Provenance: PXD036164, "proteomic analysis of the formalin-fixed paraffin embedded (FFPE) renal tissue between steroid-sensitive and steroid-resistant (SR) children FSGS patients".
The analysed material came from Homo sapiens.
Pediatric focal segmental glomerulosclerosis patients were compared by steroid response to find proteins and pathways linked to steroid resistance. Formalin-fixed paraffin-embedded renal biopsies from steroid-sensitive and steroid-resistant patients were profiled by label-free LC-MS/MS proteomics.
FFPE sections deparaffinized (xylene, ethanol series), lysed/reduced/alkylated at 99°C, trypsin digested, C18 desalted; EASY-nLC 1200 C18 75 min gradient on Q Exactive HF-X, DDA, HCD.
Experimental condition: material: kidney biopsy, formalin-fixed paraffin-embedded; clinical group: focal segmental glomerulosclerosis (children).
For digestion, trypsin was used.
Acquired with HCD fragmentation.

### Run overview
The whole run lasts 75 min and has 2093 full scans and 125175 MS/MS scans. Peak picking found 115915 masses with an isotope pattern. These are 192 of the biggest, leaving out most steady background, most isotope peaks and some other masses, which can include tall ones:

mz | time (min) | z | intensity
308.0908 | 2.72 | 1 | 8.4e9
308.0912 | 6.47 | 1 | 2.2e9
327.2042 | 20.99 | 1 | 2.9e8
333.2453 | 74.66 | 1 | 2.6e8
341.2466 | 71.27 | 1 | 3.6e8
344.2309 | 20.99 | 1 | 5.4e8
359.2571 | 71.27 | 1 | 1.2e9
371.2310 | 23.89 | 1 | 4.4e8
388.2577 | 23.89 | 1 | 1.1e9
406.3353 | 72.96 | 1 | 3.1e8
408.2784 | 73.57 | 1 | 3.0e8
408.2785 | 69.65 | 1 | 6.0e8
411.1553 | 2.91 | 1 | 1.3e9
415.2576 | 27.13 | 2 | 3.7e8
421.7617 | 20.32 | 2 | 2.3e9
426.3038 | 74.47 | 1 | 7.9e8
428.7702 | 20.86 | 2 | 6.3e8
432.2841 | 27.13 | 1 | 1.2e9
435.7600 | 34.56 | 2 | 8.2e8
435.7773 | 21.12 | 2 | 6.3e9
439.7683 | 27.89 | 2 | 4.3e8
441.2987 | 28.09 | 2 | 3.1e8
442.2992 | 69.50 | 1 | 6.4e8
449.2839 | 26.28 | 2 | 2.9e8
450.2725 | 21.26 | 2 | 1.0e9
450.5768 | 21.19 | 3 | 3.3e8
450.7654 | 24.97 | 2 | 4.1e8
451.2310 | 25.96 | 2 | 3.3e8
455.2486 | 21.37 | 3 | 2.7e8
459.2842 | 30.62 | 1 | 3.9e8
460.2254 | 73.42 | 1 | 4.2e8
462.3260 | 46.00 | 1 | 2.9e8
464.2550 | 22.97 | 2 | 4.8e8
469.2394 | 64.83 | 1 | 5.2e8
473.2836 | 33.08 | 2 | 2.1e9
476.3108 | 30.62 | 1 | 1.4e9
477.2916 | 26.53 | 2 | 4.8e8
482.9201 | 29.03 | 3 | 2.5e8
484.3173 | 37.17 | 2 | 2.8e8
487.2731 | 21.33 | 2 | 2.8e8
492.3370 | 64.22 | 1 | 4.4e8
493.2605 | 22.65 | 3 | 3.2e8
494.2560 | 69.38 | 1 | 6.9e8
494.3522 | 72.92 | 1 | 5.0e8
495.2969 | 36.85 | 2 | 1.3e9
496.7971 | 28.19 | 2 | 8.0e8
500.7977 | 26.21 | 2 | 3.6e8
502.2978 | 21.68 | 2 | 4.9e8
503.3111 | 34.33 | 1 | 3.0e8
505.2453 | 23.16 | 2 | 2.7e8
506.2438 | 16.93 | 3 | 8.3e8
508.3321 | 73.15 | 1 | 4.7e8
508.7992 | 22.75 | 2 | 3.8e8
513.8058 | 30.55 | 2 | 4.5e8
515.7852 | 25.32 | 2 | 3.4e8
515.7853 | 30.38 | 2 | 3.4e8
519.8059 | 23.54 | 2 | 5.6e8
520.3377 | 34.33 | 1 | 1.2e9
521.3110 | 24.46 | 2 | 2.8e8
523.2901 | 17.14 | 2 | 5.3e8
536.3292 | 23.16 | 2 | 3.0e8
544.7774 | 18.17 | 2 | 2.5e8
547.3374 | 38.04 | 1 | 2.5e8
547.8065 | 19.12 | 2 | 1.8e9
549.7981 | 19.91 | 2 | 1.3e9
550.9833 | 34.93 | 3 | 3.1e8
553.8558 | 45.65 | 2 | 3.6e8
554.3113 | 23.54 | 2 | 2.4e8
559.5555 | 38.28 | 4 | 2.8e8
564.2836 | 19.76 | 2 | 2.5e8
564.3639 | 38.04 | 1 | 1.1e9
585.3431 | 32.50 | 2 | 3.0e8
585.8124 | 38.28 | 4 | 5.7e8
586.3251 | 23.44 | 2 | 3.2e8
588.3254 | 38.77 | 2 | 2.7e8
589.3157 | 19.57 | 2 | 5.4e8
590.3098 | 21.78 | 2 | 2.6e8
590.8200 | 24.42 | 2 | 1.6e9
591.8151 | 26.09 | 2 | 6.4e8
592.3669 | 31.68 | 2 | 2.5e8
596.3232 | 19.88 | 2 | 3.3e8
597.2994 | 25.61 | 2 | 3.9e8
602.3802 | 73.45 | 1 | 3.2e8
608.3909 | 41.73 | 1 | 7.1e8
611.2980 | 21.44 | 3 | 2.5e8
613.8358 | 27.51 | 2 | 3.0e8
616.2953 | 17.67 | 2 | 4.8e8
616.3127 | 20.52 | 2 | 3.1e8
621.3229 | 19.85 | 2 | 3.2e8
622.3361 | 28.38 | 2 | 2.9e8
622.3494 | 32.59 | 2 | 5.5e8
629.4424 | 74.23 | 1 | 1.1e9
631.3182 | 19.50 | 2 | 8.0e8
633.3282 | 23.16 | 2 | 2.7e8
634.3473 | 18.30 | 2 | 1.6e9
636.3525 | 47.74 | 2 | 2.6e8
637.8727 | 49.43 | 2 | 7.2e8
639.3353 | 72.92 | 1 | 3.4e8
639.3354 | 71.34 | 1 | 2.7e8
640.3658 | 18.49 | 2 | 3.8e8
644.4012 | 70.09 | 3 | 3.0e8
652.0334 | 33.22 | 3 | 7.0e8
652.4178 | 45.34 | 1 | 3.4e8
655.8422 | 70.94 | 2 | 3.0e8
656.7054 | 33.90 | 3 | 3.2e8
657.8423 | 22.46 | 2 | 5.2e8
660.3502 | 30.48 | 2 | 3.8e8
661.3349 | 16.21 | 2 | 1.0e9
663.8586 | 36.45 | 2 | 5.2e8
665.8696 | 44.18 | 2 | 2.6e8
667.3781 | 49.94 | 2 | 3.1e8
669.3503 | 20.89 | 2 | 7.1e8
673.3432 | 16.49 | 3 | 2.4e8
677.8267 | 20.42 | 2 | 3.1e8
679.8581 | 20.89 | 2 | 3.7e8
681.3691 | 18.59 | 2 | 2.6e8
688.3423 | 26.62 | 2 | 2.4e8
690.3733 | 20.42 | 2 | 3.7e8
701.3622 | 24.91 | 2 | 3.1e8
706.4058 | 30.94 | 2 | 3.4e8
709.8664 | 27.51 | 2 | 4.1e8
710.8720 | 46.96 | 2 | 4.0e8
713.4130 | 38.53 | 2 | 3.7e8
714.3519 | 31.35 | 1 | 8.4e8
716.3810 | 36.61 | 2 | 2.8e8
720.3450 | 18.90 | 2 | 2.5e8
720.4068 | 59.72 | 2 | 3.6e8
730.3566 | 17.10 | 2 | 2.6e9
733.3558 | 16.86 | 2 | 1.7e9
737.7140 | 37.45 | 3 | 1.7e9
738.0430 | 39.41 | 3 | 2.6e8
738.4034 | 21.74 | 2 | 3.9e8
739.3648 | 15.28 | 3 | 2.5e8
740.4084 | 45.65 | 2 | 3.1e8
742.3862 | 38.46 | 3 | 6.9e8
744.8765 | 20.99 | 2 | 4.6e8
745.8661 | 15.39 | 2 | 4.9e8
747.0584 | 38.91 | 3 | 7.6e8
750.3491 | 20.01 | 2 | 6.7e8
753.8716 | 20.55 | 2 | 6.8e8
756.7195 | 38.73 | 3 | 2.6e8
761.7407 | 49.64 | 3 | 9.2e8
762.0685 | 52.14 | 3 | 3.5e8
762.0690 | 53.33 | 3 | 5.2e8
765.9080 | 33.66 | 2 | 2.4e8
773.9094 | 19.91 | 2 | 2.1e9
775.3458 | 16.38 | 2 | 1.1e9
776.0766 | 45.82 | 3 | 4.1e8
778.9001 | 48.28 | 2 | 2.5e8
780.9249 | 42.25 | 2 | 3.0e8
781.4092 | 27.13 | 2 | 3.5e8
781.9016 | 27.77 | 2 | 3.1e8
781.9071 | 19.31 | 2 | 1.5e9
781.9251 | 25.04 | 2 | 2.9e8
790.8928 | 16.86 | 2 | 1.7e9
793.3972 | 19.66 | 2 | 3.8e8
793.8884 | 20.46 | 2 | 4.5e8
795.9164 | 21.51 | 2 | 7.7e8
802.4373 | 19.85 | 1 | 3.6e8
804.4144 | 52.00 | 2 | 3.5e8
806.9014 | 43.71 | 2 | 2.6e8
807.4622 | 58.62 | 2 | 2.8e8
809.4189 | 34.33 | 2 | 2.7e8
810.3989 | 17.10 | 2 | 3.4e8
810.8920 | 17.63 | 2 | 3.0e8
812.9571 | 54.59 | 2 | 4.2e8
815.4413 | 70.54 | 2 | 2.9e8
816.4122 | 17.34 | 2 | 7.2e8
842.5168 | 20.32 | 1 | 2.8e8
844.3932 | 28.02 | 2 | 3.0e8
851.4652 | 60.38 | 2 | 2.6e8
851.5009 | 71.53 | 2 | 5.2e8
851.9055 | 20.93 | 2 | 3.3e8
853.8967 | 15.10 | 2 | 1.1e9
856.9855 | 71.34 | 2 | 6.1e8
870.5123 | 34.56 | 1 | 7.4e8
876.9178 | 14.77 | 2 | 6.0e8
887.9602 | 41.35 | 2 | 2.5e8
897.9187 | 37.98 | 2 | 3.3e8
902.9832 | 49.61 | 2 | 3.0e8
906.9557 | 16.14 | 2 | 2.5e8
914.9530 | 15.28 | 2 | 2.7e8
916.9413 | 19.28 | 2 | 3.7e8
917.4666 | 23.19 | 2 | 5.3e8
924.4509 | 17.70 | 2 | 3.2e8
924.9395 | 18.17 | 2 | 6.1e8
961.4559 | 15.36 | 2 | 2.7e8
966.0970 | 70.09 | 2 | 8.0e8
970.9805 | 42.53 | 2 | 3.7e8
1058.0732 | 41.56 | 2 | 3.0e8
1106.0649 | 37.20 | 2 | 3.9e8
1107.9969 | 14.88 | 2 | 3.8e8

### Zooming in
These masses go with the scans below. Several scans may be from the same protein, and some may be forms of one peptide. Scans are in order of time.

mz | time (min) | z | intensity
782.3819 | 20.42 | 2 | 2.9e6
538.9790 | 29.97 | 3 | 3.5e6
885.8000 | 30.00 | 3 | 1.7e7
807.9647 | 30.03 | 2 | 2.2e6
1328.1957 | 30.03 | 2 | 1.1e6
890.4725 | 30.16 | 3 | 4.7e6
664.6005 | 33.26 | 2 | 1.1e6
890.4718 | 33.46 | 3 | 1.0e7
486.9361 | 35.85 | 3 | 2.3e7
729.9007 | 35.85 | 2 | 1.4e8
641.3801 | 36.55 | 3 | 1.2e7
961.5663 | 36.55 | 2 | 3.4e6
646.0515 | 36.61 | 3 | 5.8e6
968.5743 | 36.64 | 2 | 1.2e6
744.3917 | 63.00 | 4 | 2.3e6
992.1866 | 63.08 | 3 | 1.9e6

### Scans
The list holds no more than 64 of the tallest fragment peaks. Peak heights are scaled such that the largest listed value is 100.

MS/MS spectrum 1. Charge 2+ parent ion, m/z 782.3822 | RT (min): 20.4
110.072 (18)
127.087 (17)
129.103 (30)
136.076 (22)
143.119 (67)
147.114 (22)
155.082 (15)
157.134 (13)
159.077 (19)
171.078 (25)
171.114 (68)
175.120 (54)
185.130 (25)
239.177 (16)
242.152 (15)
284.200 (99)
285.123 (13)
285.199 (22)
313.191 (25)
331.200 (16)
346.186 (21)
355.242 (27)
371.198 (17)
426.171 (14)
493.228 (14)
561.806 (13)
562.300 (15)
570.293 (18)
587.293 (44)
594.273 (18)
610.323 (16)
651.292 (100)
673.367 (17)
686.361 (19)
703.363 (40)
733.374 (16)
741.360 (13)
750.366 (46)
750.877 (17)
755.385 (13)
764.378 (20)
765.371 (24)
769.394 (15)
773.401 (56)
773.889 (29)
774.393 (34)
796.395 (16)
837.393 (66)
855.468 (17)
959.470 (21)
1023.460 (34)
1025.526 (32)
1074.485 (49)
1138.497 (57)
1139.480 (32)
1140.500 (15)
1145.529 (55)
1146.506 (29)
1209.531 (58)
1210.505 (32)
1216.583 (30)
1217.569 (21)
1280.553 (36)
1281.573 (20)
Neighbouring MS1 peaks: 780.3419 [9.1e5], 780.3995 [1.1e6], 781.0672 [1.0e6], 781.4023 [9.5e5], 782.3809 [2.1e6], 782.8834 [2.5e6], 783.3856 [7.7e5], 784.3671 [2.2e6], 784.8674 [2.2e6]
Possible identities: {"GILAADE[Carbamidomethyl]SVGTM[Oxidation]GNR": "75%", "none of these": "25%"}
From: Fructose-bisphosphate aldolase B (ALDOB, P05062), if the peptide is right
Assigned peaks:
110.072 (18) <?>
127.087 (17) <?>
129.103 (30) <?>
136.076 (22) <?>
143.119 (67) <a2>
147.114 (22) <?>
155.082 (15) <?>
157.134 (13) <?>
159.077 (19) <?>
171.078 (25) <?>
171.114 (68) <b2>
175.120 (54) <y1>
185.130 (25) <?>
239.177 (16) <?>
242.152 (15) <?>
284.200 (99) <b3>
285.123 (13) <?>
285.199 (22) <?>
313.191 (25) <?>
331.200 (16) <?>
346.186 (21) <y3>
355.242 (27) <b4>
371.198 (17) <internal LAAD>
426.171 (14) <?>
493.228 (14) <y4>
561.806 (13) <?>
562.300 (15) <?>
570.293 (18) <?>
587.293 (44) <y6-CH4SO>
594.273 (18) <y5>
610.323 (16) <?>
651.292 (100) <y6>
673.367 (17) <?>
686.361 (19) <y7-CH4SO>
703.363 (40) <?>
733.374 (16) <?>
741.360 (13) <?>
750.366 (46) <y7>
750.877 (17) <?>
755.385 (13) <?>
764.378 (20) <?>
765.371 (24) <?>
769.394 (15) <?>
773.401 (56) <y8-CH4SO>
773.889 (29) <?>
774.393 (34) <?>
796.395 (16) <b8-H2O>
837.393 (66) <y8>
855.468 (17) <?>
959.470 (21) <?>
1023.460 (34) <y9>
1025.526 (32) <?>
1074.485 (49) <y10-CH4SO>
1138.497 (57) <y10>
1139.480 (32) <?>
1140.500 (15) <?>
1145.529 (55) <y11-CH4SO>
1146.506 (29) <?>
1209.531 (58) <y11>
1210.505 (32) <?>
1216.583 (30) <?>
1217.569 (21) <?>
1280.553 (36) <y12>
1281.573 (20) <?>

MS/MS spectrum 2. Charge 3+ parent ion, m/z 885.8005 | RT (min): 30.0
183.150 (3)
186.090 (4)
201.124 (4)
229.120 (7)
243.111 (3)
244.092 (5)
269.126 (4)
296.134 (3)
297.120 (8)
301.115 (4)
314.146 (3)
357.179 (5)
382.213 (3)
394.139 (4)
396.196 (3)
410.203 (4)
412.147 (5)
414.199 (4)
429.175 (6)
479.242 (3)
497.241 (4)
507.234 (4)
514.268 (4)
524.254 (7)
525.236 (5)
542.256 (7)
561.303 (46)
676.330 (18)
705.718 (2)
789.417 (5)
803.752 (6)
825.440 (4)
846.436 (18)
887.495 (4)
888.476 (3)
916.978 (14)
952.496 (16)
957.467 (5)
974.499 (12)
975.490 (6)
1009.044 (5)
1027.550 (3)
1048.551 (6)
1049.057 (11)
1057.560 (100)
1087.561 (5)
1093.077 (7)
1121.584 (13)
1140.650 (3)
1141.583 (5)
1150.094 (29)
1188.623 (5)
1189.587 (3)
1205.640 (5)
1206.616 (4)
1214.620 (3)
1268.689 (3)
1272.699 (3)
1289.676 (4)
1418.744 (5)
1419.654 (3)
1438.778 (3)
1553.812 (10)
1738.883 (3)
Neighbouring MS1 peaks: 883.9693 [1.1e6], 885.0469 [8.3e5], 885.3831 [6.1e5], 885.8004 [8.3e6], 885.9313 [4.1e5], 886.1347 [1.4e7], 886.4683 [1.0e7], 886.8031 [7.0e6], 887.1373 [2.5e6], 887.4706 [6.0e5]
Possible identities: {"LDQGGAPLAGTNK[Methyl]ETTIQGLDGLSER": "55%", "LDQGGAPLAGTNKE[Methyl]TTIQGLDGLSER": "30%", "none of these": "15%"}
From: Fructose-bisphosphate aldolase B (ALDOB, P05062)
Assigned peaks, assuming the first:
183.150 (3) <?>
186.090 (4) <internal QG>
201.124 (4) <a2>
229.120 (7) <b2>
243.111 (3) <internal QGG>
244.092 (5) <internal DQ>
269.126 (4) <?>
296.134 (3) <?>
297.120 (8) <?>
301.115 (4) <internal DQG>
314.146 (3) <internal QGGA>
357.179 (5) <b3>
382.213 (3) <?>
394.139 (4) <?>
396.196 (3) <b4-H2O>
410.203 (4) <?>
412.147 (5) <?>
414.199 (4) <b4>
429.175 (6) <?>
479.242 (3) <y9-NH3 2+>
497.241 (4) <?>
507.234 (4) <?>
514.268 (4) <a6>
524.254 (7) <b6-H2O>
525.236 (5) <b6-NH3>
542.256 (7) <b6>
561.303 (46) <y5>
676.330 (18) <y6>
705.718 (2) <?>
789.417 (5) <y7>
803.752 (6) <?>
825.440 (4) <?>
846.436 (18) <y8>
887.495 (4) <?>
888.476 (3) <y16 2+>
916.978 (14) <y17 2+>
952.496 (16) <y18 2+>
957.467 (5) <y9-NH3>
974.499 (12) <y9>
975.490 (6) <?>
1009.044 (5) <y19 2+>
1027.550 (3) <?>
1048.551 (6) <y20-H2O 2+>
1049.057 (11) <y20-NH3 2+>
1057.560 (100) <y20 2+>
1087.561 (5) <y10>
1093.077 (7) <y21 2+>
1121.584 (13) <y22 2+>
1140.650 (3) <?>
1141.583 (5) <y23-NH3 2+>
1150.094 (29) <y23 2+>
1188.623 (5) <y11>
1189.587 (3) <?>
1205.640 (5) <y24-NH3 2+>
1206.616 (4) <?>
1214.620 (3) <?>
1268.689 (3) <?>
1272.699 (3) <?>
1289.676 (4) <y12>
1418.744 (5) <y13>
1419.654 (3) <?>
1438.778 (3) <?>
1553.812 (10) <?>
1738.883 (3) <?>

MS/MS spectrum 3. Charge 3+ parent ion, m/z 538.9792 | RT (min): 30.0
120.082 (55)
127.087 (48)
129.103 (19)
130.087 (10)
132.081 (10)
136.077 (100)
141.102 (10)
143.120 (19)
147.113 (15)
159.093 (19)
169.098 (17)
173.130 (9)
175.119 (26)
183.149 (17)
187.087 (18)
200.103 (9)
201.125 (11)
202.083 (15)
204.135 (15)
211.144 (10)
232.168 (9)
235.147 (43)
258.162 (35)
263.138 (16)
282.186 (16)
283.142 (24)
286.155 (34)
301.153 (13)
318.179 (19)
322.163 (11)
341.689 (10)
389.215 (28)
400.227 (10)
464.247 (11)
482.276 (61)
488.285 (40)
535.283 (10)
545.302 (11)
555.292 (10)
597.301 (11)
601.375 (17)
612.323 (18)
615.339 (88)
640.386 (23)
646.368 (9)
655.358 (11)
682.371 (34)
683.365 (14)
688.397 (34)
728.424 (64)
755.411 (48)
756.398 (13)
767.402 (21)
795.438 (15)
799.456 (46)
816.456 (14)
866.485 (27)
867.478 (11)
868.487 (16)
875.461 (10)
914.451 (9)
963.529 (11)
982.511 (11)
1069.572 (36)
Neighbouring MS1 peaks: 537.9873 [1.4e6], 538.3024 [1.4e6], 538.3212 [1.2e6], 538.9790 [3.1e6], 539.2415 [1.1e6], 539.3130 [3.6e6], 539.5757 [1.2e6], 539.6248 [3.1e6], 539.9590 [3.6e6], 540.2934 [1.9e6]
Possible identities: {"K[Methyl]ELSE[Methyl]IAQSIVANGK": "40%", "K[Methyl]E[Methyl]LSEIAQSIVANGK": "40%", "KE[Methyl]LSE[Methyl]IAQSIVANGK": "5%"}
From: Fructose-bisphosphate aldolase B (ALDOB, P05062)
Assigned peaks, assuming the first:
120.082 (55) <?>
127.087 (48) <?>
129.103 (19) <y1-H2O>
130.087 (10) <y1-NH3>
132.081 (10) <?>
136.077 (100) <?>
141.102 (10) <?>
143.120 (19) <?>
147.113 (15) <y1>
159.093 (19) <?>
169.098 (17) <?>
173.130 (9) <?>
175.119 (26) <?>
183.149 (17) <?>
187.087 (18) <?>
200.103 (9) <?>
201.125 (11) <?>
202.083 (15) <?>
204.135 (15) <y2>
211.144 (10) <?>
232.168 (9) <?>
235.147 (43) <?>
258.162 (35) <?>
263.138 (16) <?>
282.186 (16) <?>
283.142 (24) <?>
286.155 (34) <?>
301.153 (13) <y3-NH3>
318.179 (19) <y3>
322.163 (11) <?>
341.689 (10) <?>
389.215 (28) <y4>
400.227 (10) <b7 2+>
464.247 (11) <?>
482.276 (61) <?>
488.285 (40) <y5>
535.283 (10) <?>
545.302 (11) <?>
555.292 (10) <?>
597.301 (11) <?>
601.375 (17) <y6>
612.323 (18) <?>
615.339 (88) <b5>
640.386 (23) <?>
646.368 (9) <?>
655.358 (11) <?>
682.371 (34) <?>
683.365 (14) <?>
688.397 (34) <y7>
728.424 (64) <b6>
755.411 (48) <?>
756.398 (13) <?>
767.402 (21) <?>
795.438 (15) <?>
799.456 (46) <b7>
816.456 (14) <y8>
866.485 (27) <?>
867.478 (11) <?>
868.487 (16) <?>
875.461 (10) <?>
914.451 (9) <?>
963.529 (11) <?>
982.511 (11) <?>
1069.572 (36) <?>

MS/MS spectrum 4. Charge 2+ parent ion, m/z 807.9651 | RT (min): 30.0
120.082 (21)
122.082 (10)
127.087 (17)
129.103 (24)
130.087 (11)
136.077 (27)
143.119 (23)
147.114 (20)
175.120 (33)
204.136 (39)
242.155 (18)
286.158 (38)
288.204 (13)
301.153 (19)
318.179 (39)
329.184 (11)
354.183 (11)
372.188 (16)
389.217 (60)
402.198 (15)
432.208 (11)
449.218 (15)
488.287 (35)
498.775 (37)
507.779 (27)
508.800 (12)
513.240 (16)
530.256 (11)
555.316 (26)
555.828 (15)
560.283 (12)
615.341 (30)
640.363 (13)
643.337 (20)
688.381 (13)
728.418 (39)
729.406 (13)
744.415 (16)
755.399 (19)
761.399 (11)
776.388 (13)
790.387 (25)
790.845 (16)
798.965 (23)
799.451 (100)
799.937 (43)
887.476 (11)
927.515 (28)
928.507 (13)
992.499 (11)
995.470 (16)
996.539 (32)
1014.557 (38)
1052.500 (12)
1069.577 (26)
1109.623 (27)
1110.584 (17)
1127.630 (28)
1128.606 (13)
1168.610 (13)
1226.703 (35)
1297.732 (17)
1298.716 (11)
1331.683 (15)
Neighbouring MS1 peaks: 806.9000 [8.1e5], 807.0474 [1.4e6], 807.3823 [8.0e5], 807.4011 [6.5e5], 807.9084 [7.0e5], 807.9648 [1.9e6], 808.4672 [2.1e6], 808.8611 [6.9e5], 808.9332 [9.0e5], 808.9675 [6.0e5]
Possible identities: {"K[Methyl]ELSE[Methyl]IAQSIVANGK": "50%", "K[Methyl]E[Methyl]LSEIAQSIVANGK": "35%", "KE[Methyl]LSE[Methyl]IAQSIVANGK": "5%"}
From: Fructose-bisphosphate aldolase B (ALDOB, P05062)
Assigned peaks, assuming the first:
120.082 (21) <?>
122.082 (10) <?>
127.087 (17) <?>
129.103 (24) <y1-H2O>
130.087 (11) <y1-NH3>
136.077 (27) <?>
143.119 (23) <?>
147.114 (20) <y1>
175.120 (33) <?>
204.136 (39) <y2>
242.155 (18) <?>
286.158 (38) <?>
288.204 (13) <?>
301.153 (19) <y3-NH3>
318.179 (39) <y3>
329.184 (11) <internal QSI>
354.183 (11) <?>
372.188 (16) <y4-NH3>
389.217 (60) <y4>
402.198 (15) <?>
432.208 (11) <?>
449.218 (15) <?>
488.287 (35) <y5>
498.775 (37) <b9-H2O 2+>
507.779 (27) <b9 2+>
508.800 (12) <?>
513.240 (16) <?>
530.256 (11) <?>
555.316 (26) <b10-H2O 2+>
555.828 (15) <?>
560.283 (12) <?>
615.341 (30) <b5>
640.363 (13) <b12-H2O 2+>
643.337 (20) <?>
688.381 (13) <?>
728.418 (39) <b6>
729.406 (13) <?>
744.415 (16) <?>
755.399 (19) <?>
761.399 (11) <?>
776.388 (13) <?>
790.387 (25) <?>
790.845 (16) <?>
798.965 (23) <prec-H2O 2+>
799.451 (100) <b7>
799.937 (43) <?>
887.476 (11) <?>
927.515 (28) <b8>
928.507 (13) <?>
992.499 (11) <?>
995.470 (16) <?>
996.539 (32) <b9-H2O>
1014.557 (38) <b9>
1052.500 (12) <?>
1069.577 (26) <?>
1109.623 (27) <b10-H2O>
1110.584 (17) <b10-NH3>
1127.630 (28) <b10>
1128.606 (13) <?>
1168.610 (13) <?>
1226.703 (35) <b11>
1297.732 (17) <b12>
1298.716 (11) <?>
1331.683 (15) <?>

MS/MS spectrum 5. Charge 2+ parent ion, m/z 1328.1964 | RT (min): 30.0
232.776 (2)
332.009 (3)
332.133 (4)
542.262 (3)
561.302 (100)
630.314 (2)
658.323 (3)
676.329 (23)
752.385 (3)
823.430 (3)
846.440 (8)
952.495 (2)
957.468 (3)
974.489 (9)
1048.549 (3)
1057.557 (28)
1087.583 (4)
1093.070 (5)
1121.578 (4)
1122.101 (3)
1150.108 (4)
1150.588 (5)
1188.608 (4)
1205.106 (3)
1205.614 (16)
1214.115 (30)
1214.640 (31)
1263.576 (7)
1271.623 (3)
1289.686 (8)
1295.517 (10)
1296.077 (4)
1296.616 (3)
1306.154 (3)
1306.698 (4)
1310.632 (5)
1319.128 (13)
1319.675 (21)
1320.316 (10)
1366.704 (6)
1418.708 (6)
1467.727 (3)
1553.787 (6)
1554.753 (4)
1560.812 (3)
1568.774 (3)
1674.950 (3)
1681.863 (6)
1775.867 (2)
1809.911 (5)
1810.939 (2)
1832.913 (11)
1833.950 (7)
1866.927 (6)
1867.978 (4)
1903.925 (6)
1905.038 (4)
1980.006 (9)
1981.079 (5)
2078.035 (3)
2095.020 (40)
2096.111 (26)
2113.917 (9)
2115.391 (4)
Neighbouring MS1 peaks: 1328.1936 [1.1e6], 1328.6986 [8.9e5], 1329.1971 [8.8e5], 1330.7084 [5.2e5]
Possible identities: {"LDQGGAPLAGTNK[Methyl]ETTIQGLDGLSER": "90%"}
From: Fructose-bisphosphate aldolase B (ALDOB, P05062)
Assigned peaks:
232.776 (2) <?>
332.009 (3) <?>
332.133 (4) <?>
542.262 (3) <b6>
561.302 (100) <y5>
630.314 (2) <?>
658.323 (3) <y6-H2O>
676.329 (23) <y6>
752.385 (3) <b8>
823.430 (3) <b9>
846.440 (8) <y8>
952.495 (2) <y18 2+>
957.468 (3) <y9-NH3>
974.489 (9) <y9>
1048.549 (3) <y20-H2O 2+>
1057.557 (28) <y20 2+>
1087.583 (4) <y10>
1093.070 (5) <y21 2+>
1121.578 (4) <y22 2+>
1122.101 (3) <?>
1150.108 (4) <y23 2+>
1150.588 (5) <?>
1188.608 (4) <y11>
1205.106 (3) <y24-H2O 2+>
1205.614 (16) <y24-NH3 2+>
1214.115 (30) <y24 2+>
1214.640 (31) <?>
1263.576 (7) <?>
1271.623 (3) <y25 2+>
1289.686 (8) <y12>
1295.517 (10) <?>
1296.077 (4) <?>
1296.616 (3) <?>
1306.154 (3) <?>
1306.698 (4) <?>
1310.632 (5) <?>
1319.128 (13) <?>
1319.675 (21) <prec-NH3 2+>
1320.316 (10) <?>
1366.704 (6) <b14>
1418.708 (6) <y13>
1467.727 (3) <b15>
1553.787 (6) <?>
1554.753 (4) <?>
1560.812 (3) <y14>
1568.774 (3) <b16>
1674.950 (3) <?>
1681.863 (6) <b17>
1775.867 (2) <y16>
1809.911 (5) <b18>
1810.939 (2) <?>
1832.913 (11) <y17>
1833.950 (7) <?>
1866.927 (6) <b19>
1867.978 (4) <?>
1903.925 (6) <y18>
1905.038 (4) <?>
1980.006 (9) <b20>
1981.079 (5) <?>
2078.035 (3) <b21-NH3>
2095.020 (40) <b21>
2096.111 (26) <y20-H2O>
2113.917 (9) <?>
2115.391 (4) <?>

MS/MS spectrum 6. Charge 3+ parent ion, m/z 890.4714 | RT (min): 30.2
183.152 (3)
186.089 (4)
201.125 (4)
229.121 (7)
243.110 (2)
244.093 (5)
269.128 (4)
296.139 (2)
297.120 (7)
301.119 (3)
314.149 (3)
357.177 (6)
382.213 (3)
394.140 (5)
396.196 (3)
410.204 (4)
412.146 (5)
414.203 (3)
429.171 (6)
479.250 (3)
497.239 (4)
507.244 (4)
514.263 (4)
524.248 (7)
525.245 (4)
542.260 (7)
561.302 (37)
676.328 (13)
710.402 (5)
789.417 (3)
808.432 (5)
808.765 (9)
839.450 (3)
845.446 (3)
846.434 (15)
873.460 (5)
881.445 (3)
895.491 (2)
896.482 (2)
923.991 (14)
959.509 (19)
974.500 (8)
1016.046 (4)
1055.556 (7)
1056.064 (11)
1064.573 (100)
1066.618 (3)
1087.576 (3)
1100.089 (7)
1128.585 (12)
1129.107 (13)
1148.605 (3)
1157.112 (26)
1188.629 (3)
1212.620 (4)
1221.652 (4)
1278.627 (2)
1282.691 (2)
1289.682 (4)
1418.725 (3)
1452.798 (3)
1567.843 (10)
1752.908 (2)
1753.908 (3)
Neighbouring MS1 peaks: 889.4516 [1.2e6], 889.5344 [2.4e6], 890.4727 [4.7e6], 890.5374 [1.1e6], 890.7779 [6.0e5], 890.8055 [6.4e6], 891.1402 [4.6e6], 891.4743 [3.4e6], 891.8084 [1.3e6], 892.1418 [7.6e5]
Relative to scan 5, the neutral mass is about 14.01 Da heavier. The peaks in common include that scan's y5, y6, y8, y9, y10, y11, y12 and y13. Moved by the same mass, divided by the ion's charge: scan 5's y18 2+ to 959.51, y20 2+ to 1064.57, y21 2+ to 1100.09, y22 2+ to 1128.59, y23 2+ to 1157.11.
Possible identities: {"LDQGGAPLAGTNK[Dimethyl]ETTIQGLDGLSER": "80%", "none of these": "20%"}
From: Fructose-bisphosphate aldolase B (ALDOB, P05062), if the peptide is right
Assigned peaks:
183.152 (3) <?>
186.089 (4) <internal QG>
201.125 (4) <a2>
229.121 (7) <b2>
243.110 (2) <internal QGG>
244.093 (5) <internal DQ>
269.128 (4) <?>
296.139 (2) <?>
297.120 (7) <?>
301.119 (3) <?>
314.149 (3) <internal QGGA>
357.177 (6) <b3>
382.213 (3) <?>
394.140 (5) <?>
396.196 (3) <b4-H2O>
410.204 (4) <?>
412.146 (5) <?>
414.203 (3) <b4>
429.171 (6) <?>
479.250 (3) <?>
497.239 (4) <?>
507.244 (4) <?>
514.263 (4) <a6>
524.248 (7) <b6-H2O>
525.245 (4) <?>
542.260 (7) <b6>
561.302 (37) <y5>
676.328 (13) <y6>
710.402 (5) <?>
789.417 (3) <y7>
808.432 (5) <?>
808.765 (9) <?>
839.450 (3) <b17-H2O 2+>
845.446 (3) <?>
846.434 (15) <y8>
873.460 (5) <?>
881.445 (3) <?>
895.491 (2) <y16 2+>
896.482 (2) <?>
923.991 (14) <y17 2+>
959.509 (19) <y18 2+>
974.500 (8) <y9>
1016.046 (4) <y19 2+>
1055.556 (7) <y20-H2O 2+>
1056.064 (11) <y20-NH3 2+>
1064.573 (100) <y20 2+>
1066.618 (3) <?>
1087.576 (3) <y10>
1100.089 (7) <y21 2+>
1128.585 (12) <y22 2+>
1129.107 (13) <?>
1148.605 (3) <y23-NH3 2+>
1157.112 (26) <y23 2+>
1188.629 (3) <y11>
1212.620 (4) <y24-NH3 2+>
1221.652 (4) <?>
1278.627 (2) <?>
1282.691 (2) <?>
1289.682 (4) <y12>
1418.725 (3) <y13>
1452.798 (3) <?>
1567.843 (10) <?>
1752.908 (2) <?>
1753.908 (3) <?>

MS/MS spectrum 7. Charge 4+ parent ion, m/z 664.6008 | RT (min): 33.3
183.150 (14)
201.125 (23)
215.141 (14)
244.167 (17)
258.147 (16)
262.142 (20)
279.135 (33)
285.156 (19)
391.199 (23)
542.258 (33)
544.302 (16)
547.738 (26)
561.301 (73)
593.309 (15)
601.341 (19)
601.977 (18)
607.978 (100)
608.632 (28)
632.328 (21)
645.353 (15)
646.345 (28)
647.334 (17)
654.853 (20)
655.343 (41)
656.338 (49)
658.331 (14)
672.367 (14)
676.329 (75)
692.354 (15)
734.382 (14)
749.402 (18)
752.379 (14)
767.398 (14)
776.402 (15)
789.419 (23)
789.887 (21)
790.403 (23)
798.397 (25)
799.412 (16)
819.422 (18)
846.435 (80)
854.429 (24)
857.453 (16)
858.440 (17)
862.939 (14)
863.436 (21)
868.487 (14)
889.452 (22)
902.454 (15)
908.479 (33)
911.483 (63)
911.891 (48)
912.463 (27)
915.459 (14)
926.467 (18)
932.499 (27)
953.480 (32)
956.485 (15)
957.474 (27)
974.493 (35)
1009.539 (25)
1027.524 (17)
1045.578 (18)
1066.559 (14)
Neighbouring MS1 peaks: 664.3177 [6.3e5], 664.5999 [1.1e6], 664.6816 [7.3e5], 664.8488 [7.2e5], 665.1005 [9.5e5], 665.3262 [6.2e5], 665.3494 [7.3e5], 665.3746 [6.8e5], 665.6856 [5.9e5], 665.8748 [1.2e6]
Possible identities: {"LDQGGAPLAGTNK[Methyl]ETTIQGLDGLSER": "25%", "LDQGGAPLAGTNKE[Methyl]TTIQGLDGLSER": "10%", "none of these": "65%"}
From: Fructose-bisphosphate aldolase B (ALDOB, P05062), if the peptide is right
Assigned peaks, assuming the first:
183.150 (14) <?>
201.125 (23) <a2>
215.141 (14) <?>
244.167 (17) <?>
258.147 (16) <internal GLS>
262.142 (20) <?>
279.135 (33) <?>
285.156 (19) <?>
391.199 (23) <y3>
542.258 (33) <b6>
544.302 (16) <?>
547.738 (26) <?>
561.301 (73) <y5>
593.309 (15) <?>
601.341 (19) <?>
601.977 (18) <?>
607.978 (100) <?>
608.632 (28) <?>
632.328 (21) <?>
645.353 (15) <?>
646.345 (28) <?>
647.334 (17) <?>
654.853 (20) <?>
655.343 (41) <?>
656.338 (49) <?>
658.331 (14) <?>
672.367 (14) <?>
676.329 (75) <y6>
692.354 (15) <?>
734.382 (14) <b15 2+>
749.402 (18) <?>
752.379 (14) <?>
767.398 (14) <?>
776.402 (15) <?>
789.419 (23) <y7>
789.887 (21) <?>
790.403 (23) <?>
798.397 (25) <?>
799.412 (16) <?>
819.422 (18) <?>
846.435 (80) <y8>
854.429 (24) <?>
857.453 (16) <?>
858.440 (17) <?>
862.939 (14) <?>
863.436 (21) <b10-NH3>
868.487 (14) <?>
889.452 (22) <?>
902.454 (15) <?>
908.479 (33) <?>
911.483 (63) <?>
911.891 (48) <?>
912.463 (27) <?>
915.459 (14) <?>
926.467 (18) <?>
932.499 (27) <?>
953.480 (32) <?>
956.485 (15) <y9-H2O>
957.474 (27) <y9-NH3>
974.493 (35) <y9>
1009.539 (25) <?>
1027.524 (17) <?>
1045.578 (18) <?>
1066.559 (14) <?>

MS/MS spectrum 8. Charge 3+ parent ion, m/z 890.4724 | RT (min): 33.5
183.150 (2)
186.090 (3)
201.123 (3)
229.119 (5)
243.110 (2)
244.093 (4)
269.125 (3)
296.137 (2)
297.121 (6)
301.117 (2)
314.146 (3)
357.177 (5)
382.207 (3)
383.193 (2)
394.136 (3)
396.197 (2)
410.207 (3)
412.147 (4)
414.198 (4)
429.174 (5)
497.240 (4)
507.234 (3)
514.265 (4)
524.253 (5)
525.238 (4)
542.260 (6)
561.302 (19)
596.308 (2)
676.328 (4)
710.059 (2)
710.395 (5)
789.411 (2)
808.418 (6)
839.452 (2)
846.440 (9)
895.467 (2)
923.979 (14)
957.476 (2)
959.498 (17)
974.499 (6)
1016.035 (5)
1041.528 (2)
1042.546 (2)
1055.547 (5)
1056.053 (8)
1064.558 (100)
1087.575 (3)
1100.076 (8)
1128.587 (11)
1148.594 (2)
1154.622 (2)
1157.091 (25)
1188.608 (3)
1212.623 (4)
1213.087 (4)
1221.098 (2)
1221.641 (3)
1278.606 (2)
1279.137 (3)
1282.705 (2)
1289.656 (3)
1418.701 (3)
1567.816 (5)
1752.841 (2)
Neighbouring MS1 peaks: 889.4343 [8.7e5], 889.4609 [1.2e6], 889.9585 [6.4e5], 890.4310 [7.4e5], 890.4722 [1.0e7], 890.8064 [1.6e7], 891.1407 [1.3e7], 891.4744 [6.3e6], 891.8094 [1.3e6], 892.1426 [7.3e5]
Against scan 5, the neutral mass is about 14.02 Da heavier. The peaks in common include that scan's b6, y5, y6, y8, y9, y10, y11 and y13. Shifted by that mass, divided by the ion's charge: that scan's y18 2+ to 959.50, y20 2+ to 1064.56, y21 2+ to 1100.08, y22 2+ to 1128.59, y23 2+ to 1157.09.
Possible identities: {"LDQGGAPLAGTNK[Dimethyl]ETTIQGLDGLSER": "85%", "none of these": "15%"}
From: Fructose-bisphosphate aldolase B (ALDOB, P05062)
Assigned peaks:
183.150 (2) <?>
186.090 (3) <?>
201.123 (3) <a2>
229.119 (5) <b2>
243.110 (2) <internal QGG>
244.093 (4) <internal DQ>
269.125 (3) <?>
296.137 (2) <?>
297.121 (6) <?>
301.117 (2) <?>
314.146 (3) <internal QGGA>
357.177 (5) <b3>
382.207 (3) <?>
383.193 (2) <?>
394.136 (3) <?>
396.197 (2) <?>
410.207 (3) <?>
412.147 (4) <?>
414.198 (4) <b4>
429.174 (5) <?>
497.240 (4) <?>
507.234 (3) <?>
514.265 (4) <a6>
524.253 (5) <b6-H2O>
525.238 (4) <b6-NH3>
542.260 (6) <b6>
561.302 (19) <y5>
596.308 (2) <?>
676.328 (4) <y6>
710.059 (2) <?>
710.395 (5) <?>
789.411 (2) <y7>
808.418 (6) <?>
839.452 (2) <b17-H2O 2+>
846.440 (9) <y8>
895.467 (2) <y16 2+>
923.979 (14) <y17 2+>
957.476 (2) <y9-NH3>
959.498 (17) <y18 2+>
974.499 (6) <y9>
1016.035 (5) <y19 2+>
1041.528 (2) <?>
1042.546 (2) <?>
1055.547 (5) <y20-H2O 2+>
1056.053 (8) <y20-NH3 2+>
1064.558 (100) <y20 2+>
1087.575 (3) <y10>
1100.076 (8) <y21 2+>
1128.587 (11) <y22 2+>
1148.594 (2) <y23-NH3 2+>
1154.622 (2) <?>
1157.091 (25) <y23 2+>
1188.608 (3) <y11>
1212.623 (4) <y24-NH3 2+>
1213.087 (4) <?>
1221.098 (2) <?>
1221.641 (3) <?>
1278.606 (2) <?>
1279.137 (3) <?>
1282.705 (2) <?>
1289.656 (3) <y12>
1418.701 (3) <y13>
1567.816 (5) <?>
1752.841 (2) <?>

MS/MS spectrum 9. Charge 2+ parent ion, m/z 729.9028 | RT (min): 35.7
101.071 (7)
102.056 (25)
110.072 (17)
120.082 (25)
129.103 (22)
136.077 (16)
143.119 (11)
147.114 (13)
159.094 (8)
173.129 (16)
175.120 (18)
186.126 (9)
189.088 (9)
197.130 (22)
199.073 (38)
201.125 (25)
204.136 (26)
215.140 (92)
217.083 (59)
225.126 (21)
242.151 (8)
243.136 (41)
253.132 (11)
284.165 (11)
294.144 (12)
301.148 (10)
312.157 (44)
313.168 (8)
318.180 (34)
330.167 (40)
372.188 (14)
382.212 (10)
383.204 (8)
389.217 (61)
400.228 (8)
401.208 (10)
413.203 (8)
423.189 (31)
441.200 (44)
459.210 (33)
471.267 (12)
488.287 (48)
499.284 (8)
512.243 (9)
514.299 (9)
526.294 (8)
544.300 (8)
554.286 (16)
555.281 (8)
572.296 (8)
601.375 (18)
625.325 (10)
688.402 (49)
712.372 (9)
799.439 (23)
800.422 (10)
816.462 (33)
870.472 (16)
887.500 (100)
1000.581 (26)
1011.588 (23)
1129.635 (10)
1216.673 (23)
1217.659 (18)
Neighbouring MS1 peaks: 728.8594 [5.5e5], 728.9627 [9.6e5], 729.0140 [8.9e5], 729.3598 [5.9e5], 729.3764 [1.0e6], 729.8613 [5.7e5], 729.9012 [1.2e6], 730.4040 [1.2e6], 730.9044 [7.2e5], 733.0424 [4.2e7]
Possible identities: {"ELSEIAQSIVANGK": "99%"}
From: Fructose-bisphosphate aldolase B (ALDOB, P05062)
Assigned peaks:
101.071 (7) <Imm-Q>
102.056 (25) <a1>
110.072 (17) <?>
120.082 (25) <?>
129.103 (22) <y1-H2O>
136.077 (16) <?>
143.119 (11) <?>
147.114 (13) <y1>
159.094 (8) <?>
173.129 (16) <internal LS-CO>
175.120 (18) <?>
186.126 (9) <y2-H2O>
189.088 (9) <internal SE-CO>
197.130 (22) <?>
199.073 (38) <internal SE-H2O>
201.125 (25) <internal LS>
204.136 (26) <y2>
215.140 (92) <a2>
217.083 (59) <internal SE>
225.126 (21) <b2-H2O>
242.151 (8) <?>
243.136 (41) <b2>
253.132 (11) <?>
284.165 (11) <?>
294.144 (12) <?>
301.148 (10) <y3-NH3>
312.157 (44) <b3-H2O>
313.168 (8) <?>
318.180 (34) <y3>
330.167 (40) <b3>
372.188 (14) <y4-NH3>
382.212 (10) <?>
383.204 (8) <?>
389.217 (61) <y4>
400.228 (8) <y8-NH3 2+>
401.208 (10) <internal SEIA>
413.203 (8) <?>
423.189 (31) <?>
441.200 (44) <b4-H2O>
459.210 (33) <b4>
471.267 (12) <y5-NH3>
488.287 (48) <y5>
499.284 (8) <?>
512.243 (9) <?>
514.299 (9) <?>
526.294 (8) <?>
544.300 (8) <a5>
554.286 (16) <b5-H2O>
555.281 (8) <?>
572.296 (8) <b5>
601.375 (18) <y6>
625.325 (10) <b6-H2O>
688.402 (49) <y7>
712.372 (9) <?>
799.439 (23) <y8-NH3>
800.422 (10) <?>
816.462 (33) <y8>
870.472 (16) <y9-NH3>
887.500 (100) <y9>
1000.581 (26) <y10>
1011.588 (23) <?>
1129.635 (10) <y11>
1216.673 (23) <y12>
1217.659 (18) <?>

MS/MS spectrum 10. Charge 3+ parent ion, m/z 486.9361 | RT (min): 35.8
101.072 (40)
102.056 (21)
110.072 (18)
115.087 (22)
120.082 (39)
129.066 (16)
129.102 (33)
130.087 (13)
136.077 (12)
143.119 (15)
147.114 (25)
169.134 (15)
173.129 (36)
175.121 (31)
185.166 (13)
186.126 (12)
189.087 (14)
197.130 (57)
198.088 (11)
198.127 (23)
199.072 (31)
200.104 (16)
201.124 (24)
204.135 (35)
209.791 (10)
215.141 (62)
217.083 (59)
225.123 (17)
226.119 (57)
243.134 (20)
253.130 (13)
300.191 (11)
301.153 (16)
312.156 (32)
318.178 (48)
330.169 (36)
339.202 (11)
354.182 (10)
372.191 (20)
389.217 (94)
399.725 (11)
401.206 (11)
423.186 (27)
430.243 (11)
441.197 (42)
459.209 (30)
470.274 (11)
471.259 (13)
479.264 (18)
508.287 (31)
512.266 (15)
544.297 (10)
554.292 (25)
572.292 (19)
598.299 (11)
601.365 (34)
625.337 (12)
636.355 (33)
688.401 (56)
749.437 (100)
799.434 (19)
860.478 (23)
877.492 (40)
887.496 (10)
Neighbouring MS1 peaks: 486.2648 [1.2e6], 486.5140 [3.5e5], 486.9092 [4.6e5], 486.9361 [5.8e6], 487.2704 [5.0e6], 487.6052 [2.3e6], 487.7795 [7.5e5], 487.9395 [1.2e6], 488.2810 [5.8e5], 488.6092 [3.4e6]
The same neutral mass as scan 9, in a different charge state and at about the same time. The peaks in common include scan 9's b5, y1, y2, y3, y4, y6, y7 and y9.
Possible identities: {"ELSEIAQSIVANGK": "99%"}
From: Fructose-bisphosphate aldolase B (ALDOB, P05062)
Assigned peaks:
101.072 (40) <Imm-Q>
102.056 (21) <a1>
110.072 (18) <?>
115.087 (22) <?>
120.082 (39) <?>
129.066 (16) <?>
129.102 (33) <y1-H2O>
130.087 (13) <y1-NH3>
136.077 (12) <?>
143.119 (15) <?>
147.114 (25) <y1>
169.134 (15) <?>
173.129 (36) <internal LS-CO>
175.121 (31) <?>
185.166 (13) <?>
186.126 (12) <y2-H2O>
189.087 (14) <internal SE-CO>
197.130 (57) <?>
198.088 (11) <?>
198.127 (23) <?>
199.072 (31) <internal SE-H2O>
200.104 (16) <internal AQ>
201.124 (24) <internal LS>
204.135 (35) <y2>
209.791 (10) <?>
215.141 (62) <a2>
217.083 (59) <internal SE>
225.123 (17) <b2-H2O>
226.119 (57) <?>
243.134 (20) <b2>
253.130 (13) <?>
300.191 (11) <internal SIV>
301.153 (16) <y3-NH3>
312.156 (32) <b3-H2O>
318.178 (48) <y3>
330.169 (36) <b3>
339.202 (11) <?>
354.182 (10) <?>
372.191 (20) <y4-NH3>
389.217 (94) <y4>
399.725 (11) <y8-H2O 2+>
401.206 (11) <internal SEIA>
423.186 (27) <?>
430.243 (11) <?>
441.197 (42) <b4-H2O>
459.209 (30) <b4>
470.274 (11) <?>
471.259 (13) <y5-NH3>
479.264 (18) <?>
508.287 (31) <?>
512.266 (15) <?>
544.297 (10) <a5>
554.292 (25) <b5-H2O>
572.292 (19) <b5>
598.299 (11) <?>
601.365 (34) <y6>
625.337 (12) <?>
636.355 (33) <?>
688.401 (56) <y7>
749.437 (100) <?>
799.434 (19) <y8-NH3>
860.478 (23) <?>
877.492 (40) <?>
887.496 (10) <y9>

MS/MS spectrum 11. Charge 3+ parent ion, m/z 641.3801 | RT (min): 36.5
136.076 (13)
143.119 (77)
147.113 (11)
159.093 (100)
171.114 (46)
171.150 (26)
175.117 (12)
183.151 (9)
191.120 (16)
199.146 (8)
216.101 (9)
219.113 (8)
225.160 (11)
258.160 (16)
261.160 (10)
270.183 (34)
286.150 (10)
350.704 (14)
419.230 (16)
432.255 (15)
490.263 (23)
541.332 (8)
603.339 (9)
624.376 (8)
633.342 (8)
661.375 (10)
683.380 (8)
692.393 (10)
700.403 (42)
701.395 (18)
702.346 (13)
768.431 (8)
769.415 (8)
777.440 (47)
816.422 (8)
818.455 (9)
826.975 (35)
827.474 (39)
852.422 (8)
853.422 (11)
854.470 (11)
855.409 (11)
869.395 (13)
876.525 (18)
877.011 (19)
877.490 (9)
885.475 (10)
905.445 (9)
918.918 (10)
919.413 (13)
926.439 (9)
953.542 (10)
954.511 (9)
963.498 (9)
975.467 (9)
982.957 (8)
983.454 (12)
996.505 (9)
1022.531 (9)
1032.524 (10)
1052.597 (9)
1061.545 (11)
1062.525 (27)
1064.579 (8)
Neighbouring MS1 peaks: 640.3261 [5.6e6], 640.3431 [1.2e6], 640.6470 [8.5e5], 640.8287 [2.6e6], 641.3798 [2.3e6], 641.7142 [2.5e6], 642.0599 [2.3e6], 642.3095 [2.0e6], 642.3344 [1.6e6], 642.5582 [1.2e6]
Possible identities: {"GIVVGIK[Methyl]LDQGGAPLAGTNK": "65%", "GIVVGIKLD[Methyl]QGGAPLAGTNK": "20%", "none of these": "15%"}
From: Fructose-bisphosphate aldolase B (ALDOB, P05062)
Assigned peaks, assuming the first:
136.076 (13) <?>
143.119 (77) <a2>
147.113 (11) <y1>
159.093 (100) <?>
171.114 (46) <b2>
171.150 (26) <?>
175.117 (12) <?>
183.151 (9) <?>
191.120 (16) <?>
199.146 (8) <?>
216.101 (9) <?>
219.113 (8) <?>
225.160 (11) <?>
258.160 (16) <?>
261.160 (10) <y2>
270.183 (34) <b3>
286.150 (10) <?>
350.704 (14) <y7 2+>
419.230 (16) <y4>
432.255 (15) <?>
490.263 (23) <y5>
541.332 (8) <?>
603.339 (9) <y6>
624.376 (8) <?>
633.342 (8) <?>
661.375 (10) <?>
683.380 (8) <y7-NH3>
692.393 (10) <y14 2+>
700.403 (42) <y7>
701.395 (18) <?>
702.346 (13) <?>
768.431 (8) <y16-H2O 2+>
769.415 (8) <?>
777.440 (47) <y16 2+>
816.422 (8) <?>
818.455 (9) <y17-NH3 2+>
826.975 (35) <y17 2+>
827.474 (39) <y17 2+ isotope>
852.422 (8) <?>
853.422 (11) <?>
854.470 (11) <?>
855.409 (11) <?>
869.395 (13) <?>
876.525 (18) <y18 2+>
877.011 (19) <?>
877.490 (9) <?>
885.475 (10) <y10>
905.445 (9) <?>
918.918 (10) <?>
919.413 (13) <?>
926.439 (9) <?>
953.542 (10) <?>
954.511 (9) <?>
963.498 (9) <?>
975.467 (9) <?>
982.957 (8) <?>
983.454 (12) <?>
996.505 (9) <y11-NH3>
1022.531 (9) <?>
1032.524 (10) <?>
1052.597 (9) <?>
1061.545 (11) <?>
1062.525 (27) <?>
1064.579 (8) <?>

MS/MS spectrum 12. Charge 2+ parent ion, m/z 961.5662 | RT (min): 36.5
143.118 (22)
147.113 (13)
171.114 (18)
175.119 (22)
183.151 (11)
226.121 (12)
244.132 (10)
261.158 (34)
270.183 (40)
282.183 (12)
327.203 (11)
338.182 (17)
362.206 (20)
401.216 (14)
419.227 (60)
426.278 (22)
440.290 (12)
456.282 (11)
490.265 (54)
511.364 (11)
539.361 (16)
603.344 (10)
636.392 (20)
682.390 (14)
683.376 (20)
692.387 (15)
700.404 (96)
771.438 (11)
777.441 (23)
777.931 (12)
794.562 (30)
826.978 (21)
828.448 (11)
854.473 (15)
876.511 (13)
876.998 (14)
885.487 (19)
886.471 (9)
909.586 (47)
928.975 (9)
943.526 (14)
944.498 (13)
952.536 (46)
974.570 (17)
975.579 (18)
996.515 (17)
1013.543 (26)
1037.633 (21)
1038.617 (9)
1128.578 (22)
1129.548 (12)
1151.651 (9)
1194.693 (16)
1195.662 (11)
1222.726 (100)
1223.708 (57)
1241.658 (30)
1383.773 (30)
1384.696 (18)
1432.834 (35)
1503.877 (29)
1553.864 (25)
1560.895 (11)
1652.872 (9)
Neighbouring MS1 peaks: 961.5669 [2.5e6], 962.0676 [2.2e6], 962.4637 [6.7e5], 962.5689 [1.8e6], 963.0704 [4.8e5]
Possible identities: {"GIVVGIK[Methyl]LDQGGAPLAGTNK": "90%"}
From: Fructose-bisphosphate aldolase B (ALDOB, P05062)
Assigned peaks:
143.118 (22) <a2>
147.113 (13) <y1>
171.114 (18) <b2>
175.119 (22) <?>
183.151 (11) <?>
226.121 (12) <internal GAP>
244.132 (10) <y2-NH3>
261.158 (34) <y2>
270.183 (40) <b3>
282.183 (12) <internal APL>
327.203 (11) <?>
338.182 (17) <?>
362.206 (20) <y3>
401.216 (14) <y4-H2O>
419.227 (60) <y4>
426.278 (22) <b5>
440.290 (12) <?>
456.282 (11) <?>
490.265 (54) <y5>
511.364 (11) <a6>
539.361 (16) <b6>
603.344 (10) <y6>
636.392 (20) <?>
682.390 (14) <y7-H2O>
683.376 (20) <y7-NH3>
692.387 (15) <y14 2+>
700.404 (96) <y7>
771.438 (11) <y8>
777.441 (23) <y16 2+>
777.931 (12) <?>
794.562 (30) <b8>
826.978 (21) <y17 2+>
828.448 (11) <?>
854.473 (15) <?>
876.511 (13) <y18 2+>
876.998 (14) <?>
885.487 (19) <y10>
886.471 (9) <?>
909.586 (47) <b9>
928.975 (9) <?>
943.526 (14) <?>
944.498 (13) <?>
952.536 (46) <?>
974.570 (17) <?>
975.579 (18) <?>
996.515 (17) <y11-NH3>
1013.543 (26) <y11>
1037.633 (21) <b10>
1038.617 (9) <?>
1128.578 (22) <y12>
1129.548 (12) <?>
1151.651 (9) <?>
1194.693 (16) <?>
1195.662 (11) <?>
1222.726 (100) <b13>
1223.708 (57) <?>
1241.658 (30) <y13>
1383.773 (30) <y14>
1384.696 (18) <?>
1432.834 (35) <?>
1503.877 (29) <b16>
1553.864 (25) <y16>
1560.895 (11) <?>
1652.872 (9) <?>

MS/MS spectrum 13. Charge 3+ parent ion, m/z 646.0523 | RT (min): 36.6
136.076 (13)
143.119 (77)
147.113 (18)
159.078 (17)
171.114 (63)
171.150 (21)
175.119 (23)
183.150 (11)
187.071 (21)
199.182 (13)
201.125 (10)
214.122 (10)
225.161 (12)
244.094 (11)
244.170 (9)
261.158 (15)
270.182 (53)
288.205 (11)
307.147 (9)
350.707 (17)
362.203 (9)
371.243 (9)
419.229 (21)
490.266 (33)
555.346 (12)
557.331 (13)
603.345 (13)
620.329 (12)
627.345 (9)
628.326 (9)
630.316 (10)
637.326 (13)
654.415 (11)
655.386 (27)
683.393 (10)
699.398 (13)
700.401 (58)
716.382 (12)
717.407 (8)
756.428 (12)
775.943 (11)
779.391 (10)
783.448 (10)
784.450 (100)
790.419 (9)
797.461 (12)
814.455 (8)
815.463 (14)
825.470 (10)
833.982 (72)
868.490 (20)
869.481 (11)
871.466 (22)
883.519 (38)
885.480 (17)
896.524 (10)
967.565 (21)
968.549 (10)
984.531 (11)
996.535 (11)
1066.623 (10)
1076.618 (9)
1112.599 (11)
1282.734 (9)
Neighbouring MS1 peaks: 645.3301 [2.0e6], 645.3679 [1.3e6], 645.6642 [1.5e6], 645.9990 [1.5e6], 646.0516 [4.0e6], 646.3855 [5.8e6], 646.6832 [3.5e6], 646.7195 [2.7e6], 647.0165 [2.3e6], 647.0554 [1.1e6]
Possible identities: no reliable match

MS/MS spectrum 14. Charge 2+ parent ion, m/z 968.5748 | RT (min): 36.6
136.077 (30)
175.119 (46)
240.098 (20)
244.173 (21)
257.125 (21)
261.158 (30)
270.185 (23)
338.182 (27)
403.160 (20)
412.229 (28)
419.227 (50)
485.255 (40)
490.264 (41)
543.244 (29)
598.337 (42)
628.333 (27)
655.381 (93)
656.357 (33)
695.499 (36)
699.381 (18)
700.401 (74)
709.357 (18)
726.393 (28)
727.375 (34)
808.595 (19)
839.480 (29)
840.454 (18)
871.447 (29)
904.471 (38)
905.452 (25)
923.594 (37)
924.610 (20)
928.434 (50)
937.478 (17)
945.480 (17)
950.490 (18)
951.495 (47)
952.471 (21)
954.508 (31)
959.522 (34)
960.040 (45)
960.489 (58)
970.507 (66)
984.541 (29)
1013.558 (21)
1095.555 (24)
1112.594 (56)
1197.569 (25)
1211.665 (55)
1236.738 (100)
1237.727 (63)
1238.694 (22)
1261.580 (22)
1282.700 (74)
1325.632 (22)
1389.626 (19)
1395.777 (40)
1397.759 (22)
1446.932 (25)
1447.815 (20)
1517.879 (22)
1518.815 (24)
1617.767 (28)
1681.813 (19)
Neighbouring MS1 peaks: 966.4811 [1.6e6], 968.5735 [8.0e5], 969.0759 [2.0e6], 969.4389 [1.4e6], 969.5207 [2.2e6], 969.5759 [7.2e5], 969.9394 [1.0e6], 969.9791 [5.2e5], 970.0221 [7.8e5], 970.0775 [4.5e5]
Possible identities: {"GIVVGIK[Dimethyl]LDQGGAPLAGTNK": "40%", "none of these": "60%"}
From: Fructose-bisphosphate aldolase B (ALDOB, P05062), if the peptide is right
Assigned peaks:
136.077 (30) <?>
175.119 (46) <?>
240.098 (20) <?>
244.173 (21) <?>
257.125 (21) <?>
261.158 (30) <y2>
270.185 (23) <b3>
338.182 (27) <?>
403.160 (20) <?>
412.229 (28) <?>
419.227 (50) <y4>
485.255 (40) <?>
490.264 (41) <y5>
543.244 (29) <?>
598.337 (42) <?>
628.333 (27) <?>
655.381 (93) <?>
656.357 (33) <?>
695.499 (36) <?>
699.381 (18) <y14 2+>
700.401 (74) <y7>
709.357 (18) <?>
726.393 (28) <?>
727.375 (34) <?>
808.595 (19) <?>
839.480 (29) <?>
840.454 (18) <?>
871.447 (29) <?>
904.471 (38) <?>
905.452 (25) <?>
923.594 (37) <b9>
924.610 (20) <?>
928.434 (50) <?>
937.478 (17) <?>
945.480 (17) <?>
950.490 (18) <?>
951.495 (47) <?>
952.471 (21) <?>
954.508 (31) <?>
959.522 (34) <?>
960.040 (45) <prec-NH3 2+>
960.489 (58) <?>
970.507 (66) <?>
984.541 (29) <?>
1013.558 (21) <y11>
1095.555 (24) <?>
1112.594 (56) <?>
1197.569 (25) <?>
1211.665 (55) <?>
1236.738 (100) <b13>
1237.727 (63) <?>
1238.694 (22) <?>
1261.580 (22) <?>
1282.700 (74) <?>
1325.632 (22) <?>
1389.626 (19) <?>
1395.777 (40) <?>
1397.759 (22) <y14>
1446.932 (25) <?>
1447.815 (20) <?>
1517.879 (22) <b16>
1518.815 (24) <?>
1617.767 (28) <?>
1681.813 (19) <?>

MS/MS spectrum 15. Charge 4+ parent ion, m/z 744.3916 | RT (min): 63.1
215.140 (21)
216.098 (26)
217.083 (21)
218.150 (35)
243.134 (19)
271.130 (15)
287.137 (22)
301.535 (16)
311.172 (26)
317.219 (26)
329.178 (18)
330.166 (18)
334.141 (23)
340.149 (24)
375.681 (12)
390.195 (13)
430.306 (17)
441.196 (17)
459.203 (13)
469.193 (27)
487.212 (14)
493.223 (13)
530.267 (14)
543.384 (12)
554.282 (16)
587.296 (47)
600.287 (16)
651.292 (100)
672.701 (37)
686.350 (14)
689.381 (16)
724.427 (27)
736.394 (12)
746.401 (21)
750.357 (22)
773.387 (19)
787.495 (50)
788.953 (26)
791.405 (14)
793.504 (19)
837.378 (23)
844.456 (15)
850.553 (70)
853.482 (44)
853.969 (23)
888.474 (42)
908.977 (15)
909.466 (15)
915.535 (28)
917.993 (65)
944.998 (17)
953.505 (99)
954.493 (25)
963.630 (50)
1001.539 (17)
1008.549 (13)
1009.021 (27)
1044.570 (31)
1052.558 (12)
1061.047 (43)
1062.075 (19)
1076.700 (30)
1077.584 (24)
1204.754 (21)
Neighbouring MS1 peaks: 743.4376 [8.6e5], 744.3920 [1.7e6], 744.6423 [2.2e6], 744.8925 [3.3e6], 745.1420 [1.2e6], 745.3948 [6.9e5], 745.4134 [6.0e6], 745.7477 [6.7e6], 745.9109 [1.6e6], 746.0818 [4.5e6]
Possible identities: no reliable match

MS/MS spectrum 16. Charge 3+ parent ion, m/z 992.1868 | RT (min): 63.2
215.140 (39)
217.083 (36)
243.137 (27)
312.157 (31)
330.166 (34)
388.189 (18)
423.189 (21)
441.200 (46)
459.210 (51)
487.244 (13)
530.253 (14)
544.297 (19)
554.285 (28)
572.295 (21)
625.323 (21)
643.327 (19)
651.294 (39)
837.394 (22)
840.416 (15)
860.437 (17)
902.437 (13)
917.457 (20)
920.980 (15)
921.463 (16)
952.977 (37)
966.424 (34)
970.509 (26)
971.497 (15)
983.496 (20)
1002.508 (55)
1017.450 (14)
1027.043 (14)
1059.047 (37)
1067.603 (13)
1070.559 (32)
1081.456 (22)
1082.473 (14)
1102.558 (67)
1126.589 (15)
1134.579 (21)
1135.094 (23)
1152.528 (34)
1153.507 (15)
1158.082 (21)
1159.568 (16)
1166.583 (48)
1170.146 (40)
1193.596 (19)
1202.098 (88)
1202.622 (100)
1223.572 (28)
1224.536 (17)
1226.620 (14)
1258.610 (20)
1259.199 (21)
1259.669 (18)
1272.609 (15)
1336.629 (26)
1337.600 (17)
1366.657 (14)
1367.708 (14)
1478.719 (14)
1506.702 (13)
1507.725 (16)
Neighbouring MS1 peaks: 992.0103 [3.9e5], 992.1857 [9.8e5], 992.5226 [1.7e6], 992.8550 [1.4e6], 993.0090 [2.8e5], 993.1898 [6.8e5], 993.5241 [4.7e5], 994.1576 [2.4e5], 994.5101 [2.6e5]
Against scan 9, the neutral mass is about 1515.75 Da heavier. Recurring here: that scan's b2, b3, b4 and b5.
Possible identities: {"ELSEIAQSIVANGK[Dimethyl]GILAADESVGTM[Oxidation]GNR": "85%", "none of these": "15%"}
From: Fructose-bisphosphate aldolase B (ALDOB, P05062)
Assigned peaks:
215.140 (39) <a2>
217.083 (36) <internal SE>
243.137 (27) <b2>
312.157 (31) <b3-H2O>
330.166 (34) <b3>
388.189 (18) <?>
423.189 (21) <?>
441.200 (46) <b4-H2O>
459.210 (51) <b4>
487.244 (13) <?>
530.253 (14) <?>
544.297 (19) <a5>
554.285 (28) <b5-H2O>
572.295 (21) <b5>
625.323 (21) <b6-H2O>
643.327 (19) <b6>
651.294 (39) <y6>
837.394 (22) <y8>
840.416 (15) <b8-H2O>
860.437 (17) <y17 2+>
902.437 (13) <?>
917.457 (20) <y18 2+>
920.980 (15) <y19-CH4SO 2+>
921.463 (16) <?>
952.977 (37) <y19 2+>
966.424 (34) <y9>
970.509 (26) <y20-CH4SO 2+>
971.497 (15) <b9>
983.496 (20) <?>
1002.508 (55) <y20 2+>
1017.450 (14) <?>
1027.043 (14) <?>
1059.047 (37) <y21 2+>
1067.603 (13) <?>
1070.559 (32) <b10>
1081.456 (22) <y10>
1082.473 (14) <?>
1102.558 (67) <y22 2+>
1126.589 (15) <?>
1134.579 (21) <?>
1135.094 (23) <?>
1152.528 (34) <?>
1153.507 (15) <?>
1158.082 (21) <y23-NH3 2+>
1159.568 (16) <?>
1166.583 (48) <y23 2+>
1170.146 (40) <?>
1193.596 (19) <y24-NH3 2+>
1202.098 (88) <y24 2+>
1202.622 (100) <?>
1223.572 (28) <?>
1224.536 (17) <?>
1226.620 (14) <?>
1258.610 (20) <?>
1259.199 (21) <?>
1259.669 (18) <?>
1272.609 (15) <y13-CH4SO>
1336.629 (26) <y13>
1337.600 (17) <?>
1366.657 (14) <?>
1367.708 (14) <?>
1478.719 (14) <?>
1506.702 (13) <y15>
1507.725 (16) <?>

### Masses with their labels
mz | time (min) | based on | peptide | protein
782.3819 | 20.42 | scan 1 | GILAADE[Carbamidomethyl]SVGTM[Oxidation]GNR (uncertain) | ALDOB, if the peptide is right
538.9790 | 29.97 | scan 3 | K[Methyl]ELSE[Methyl]IAQSIVANGK (site uncertain) | ALDOB
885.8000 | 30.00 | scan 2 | LDQGGAPLAGTNK[Methyl]ETTIQGLDGLSER (site uncertain) | ALDOB
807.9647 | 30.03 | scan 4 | K[Methyl]ELSE[Methyl]IAQSIVANGK (site uncertain) | ALDOB
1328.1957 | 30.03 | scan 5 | LDQGGAPLAGTNK[Methyl]ETTIQGLDGLSER | ALDOB
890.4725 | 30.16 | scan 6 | LDQGGAPLAGTNK[Dimethyl]ETTIQGLDGLSER (uncertain) | ALDOB, if the peptide is right
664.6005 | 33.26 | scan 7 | LDQGGAPLAGTNK[Methyl]ETTIQGLDGLSER (only a guess) | ALDOB, if the peptide is right
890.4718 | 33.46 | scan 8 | LDQGGAPLAGTNK[Dimethyl]ETTIQGLDGLSER | ALDOB
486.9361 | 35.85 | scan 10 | ELSEIAQSIVANGK | ALDOB
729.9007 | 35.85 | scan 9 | ELSEIAQSIVANGK | ALDOB
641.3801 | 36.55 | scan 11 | GIVVGIK[Methyl]LDQGGAPLAGTNK (site uncertain) | ALDOB
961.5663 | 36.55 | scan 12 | GIVVGIK[Methyl]LDQGGAPLAGTNK | ALDOB
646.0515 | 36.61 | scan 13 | not assigned | -
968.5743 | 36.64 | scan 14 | GIVVGIK[Dimethyl]LDQGGAPLAGTNK (only a guess) | ALDOB, if the peptide is right
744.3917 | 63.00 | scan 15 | not assigned | -
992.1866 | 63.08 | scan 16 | ELSEIAQSIVANGK[Dimethyl]GILAADESVGTM[Oxidation]GNR | ALDOB

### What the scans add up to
- Scans 2, 3, 4, 5, 8, 9, 10, 11, 12 and 16: 5 peptides of Fructose-bisphosphate aldolase B (ALDOB, P05062). These scans cover residues 14-43 and 102-134 of its 364 residues. Scans 1, 6, 7 and 14 may belong here too.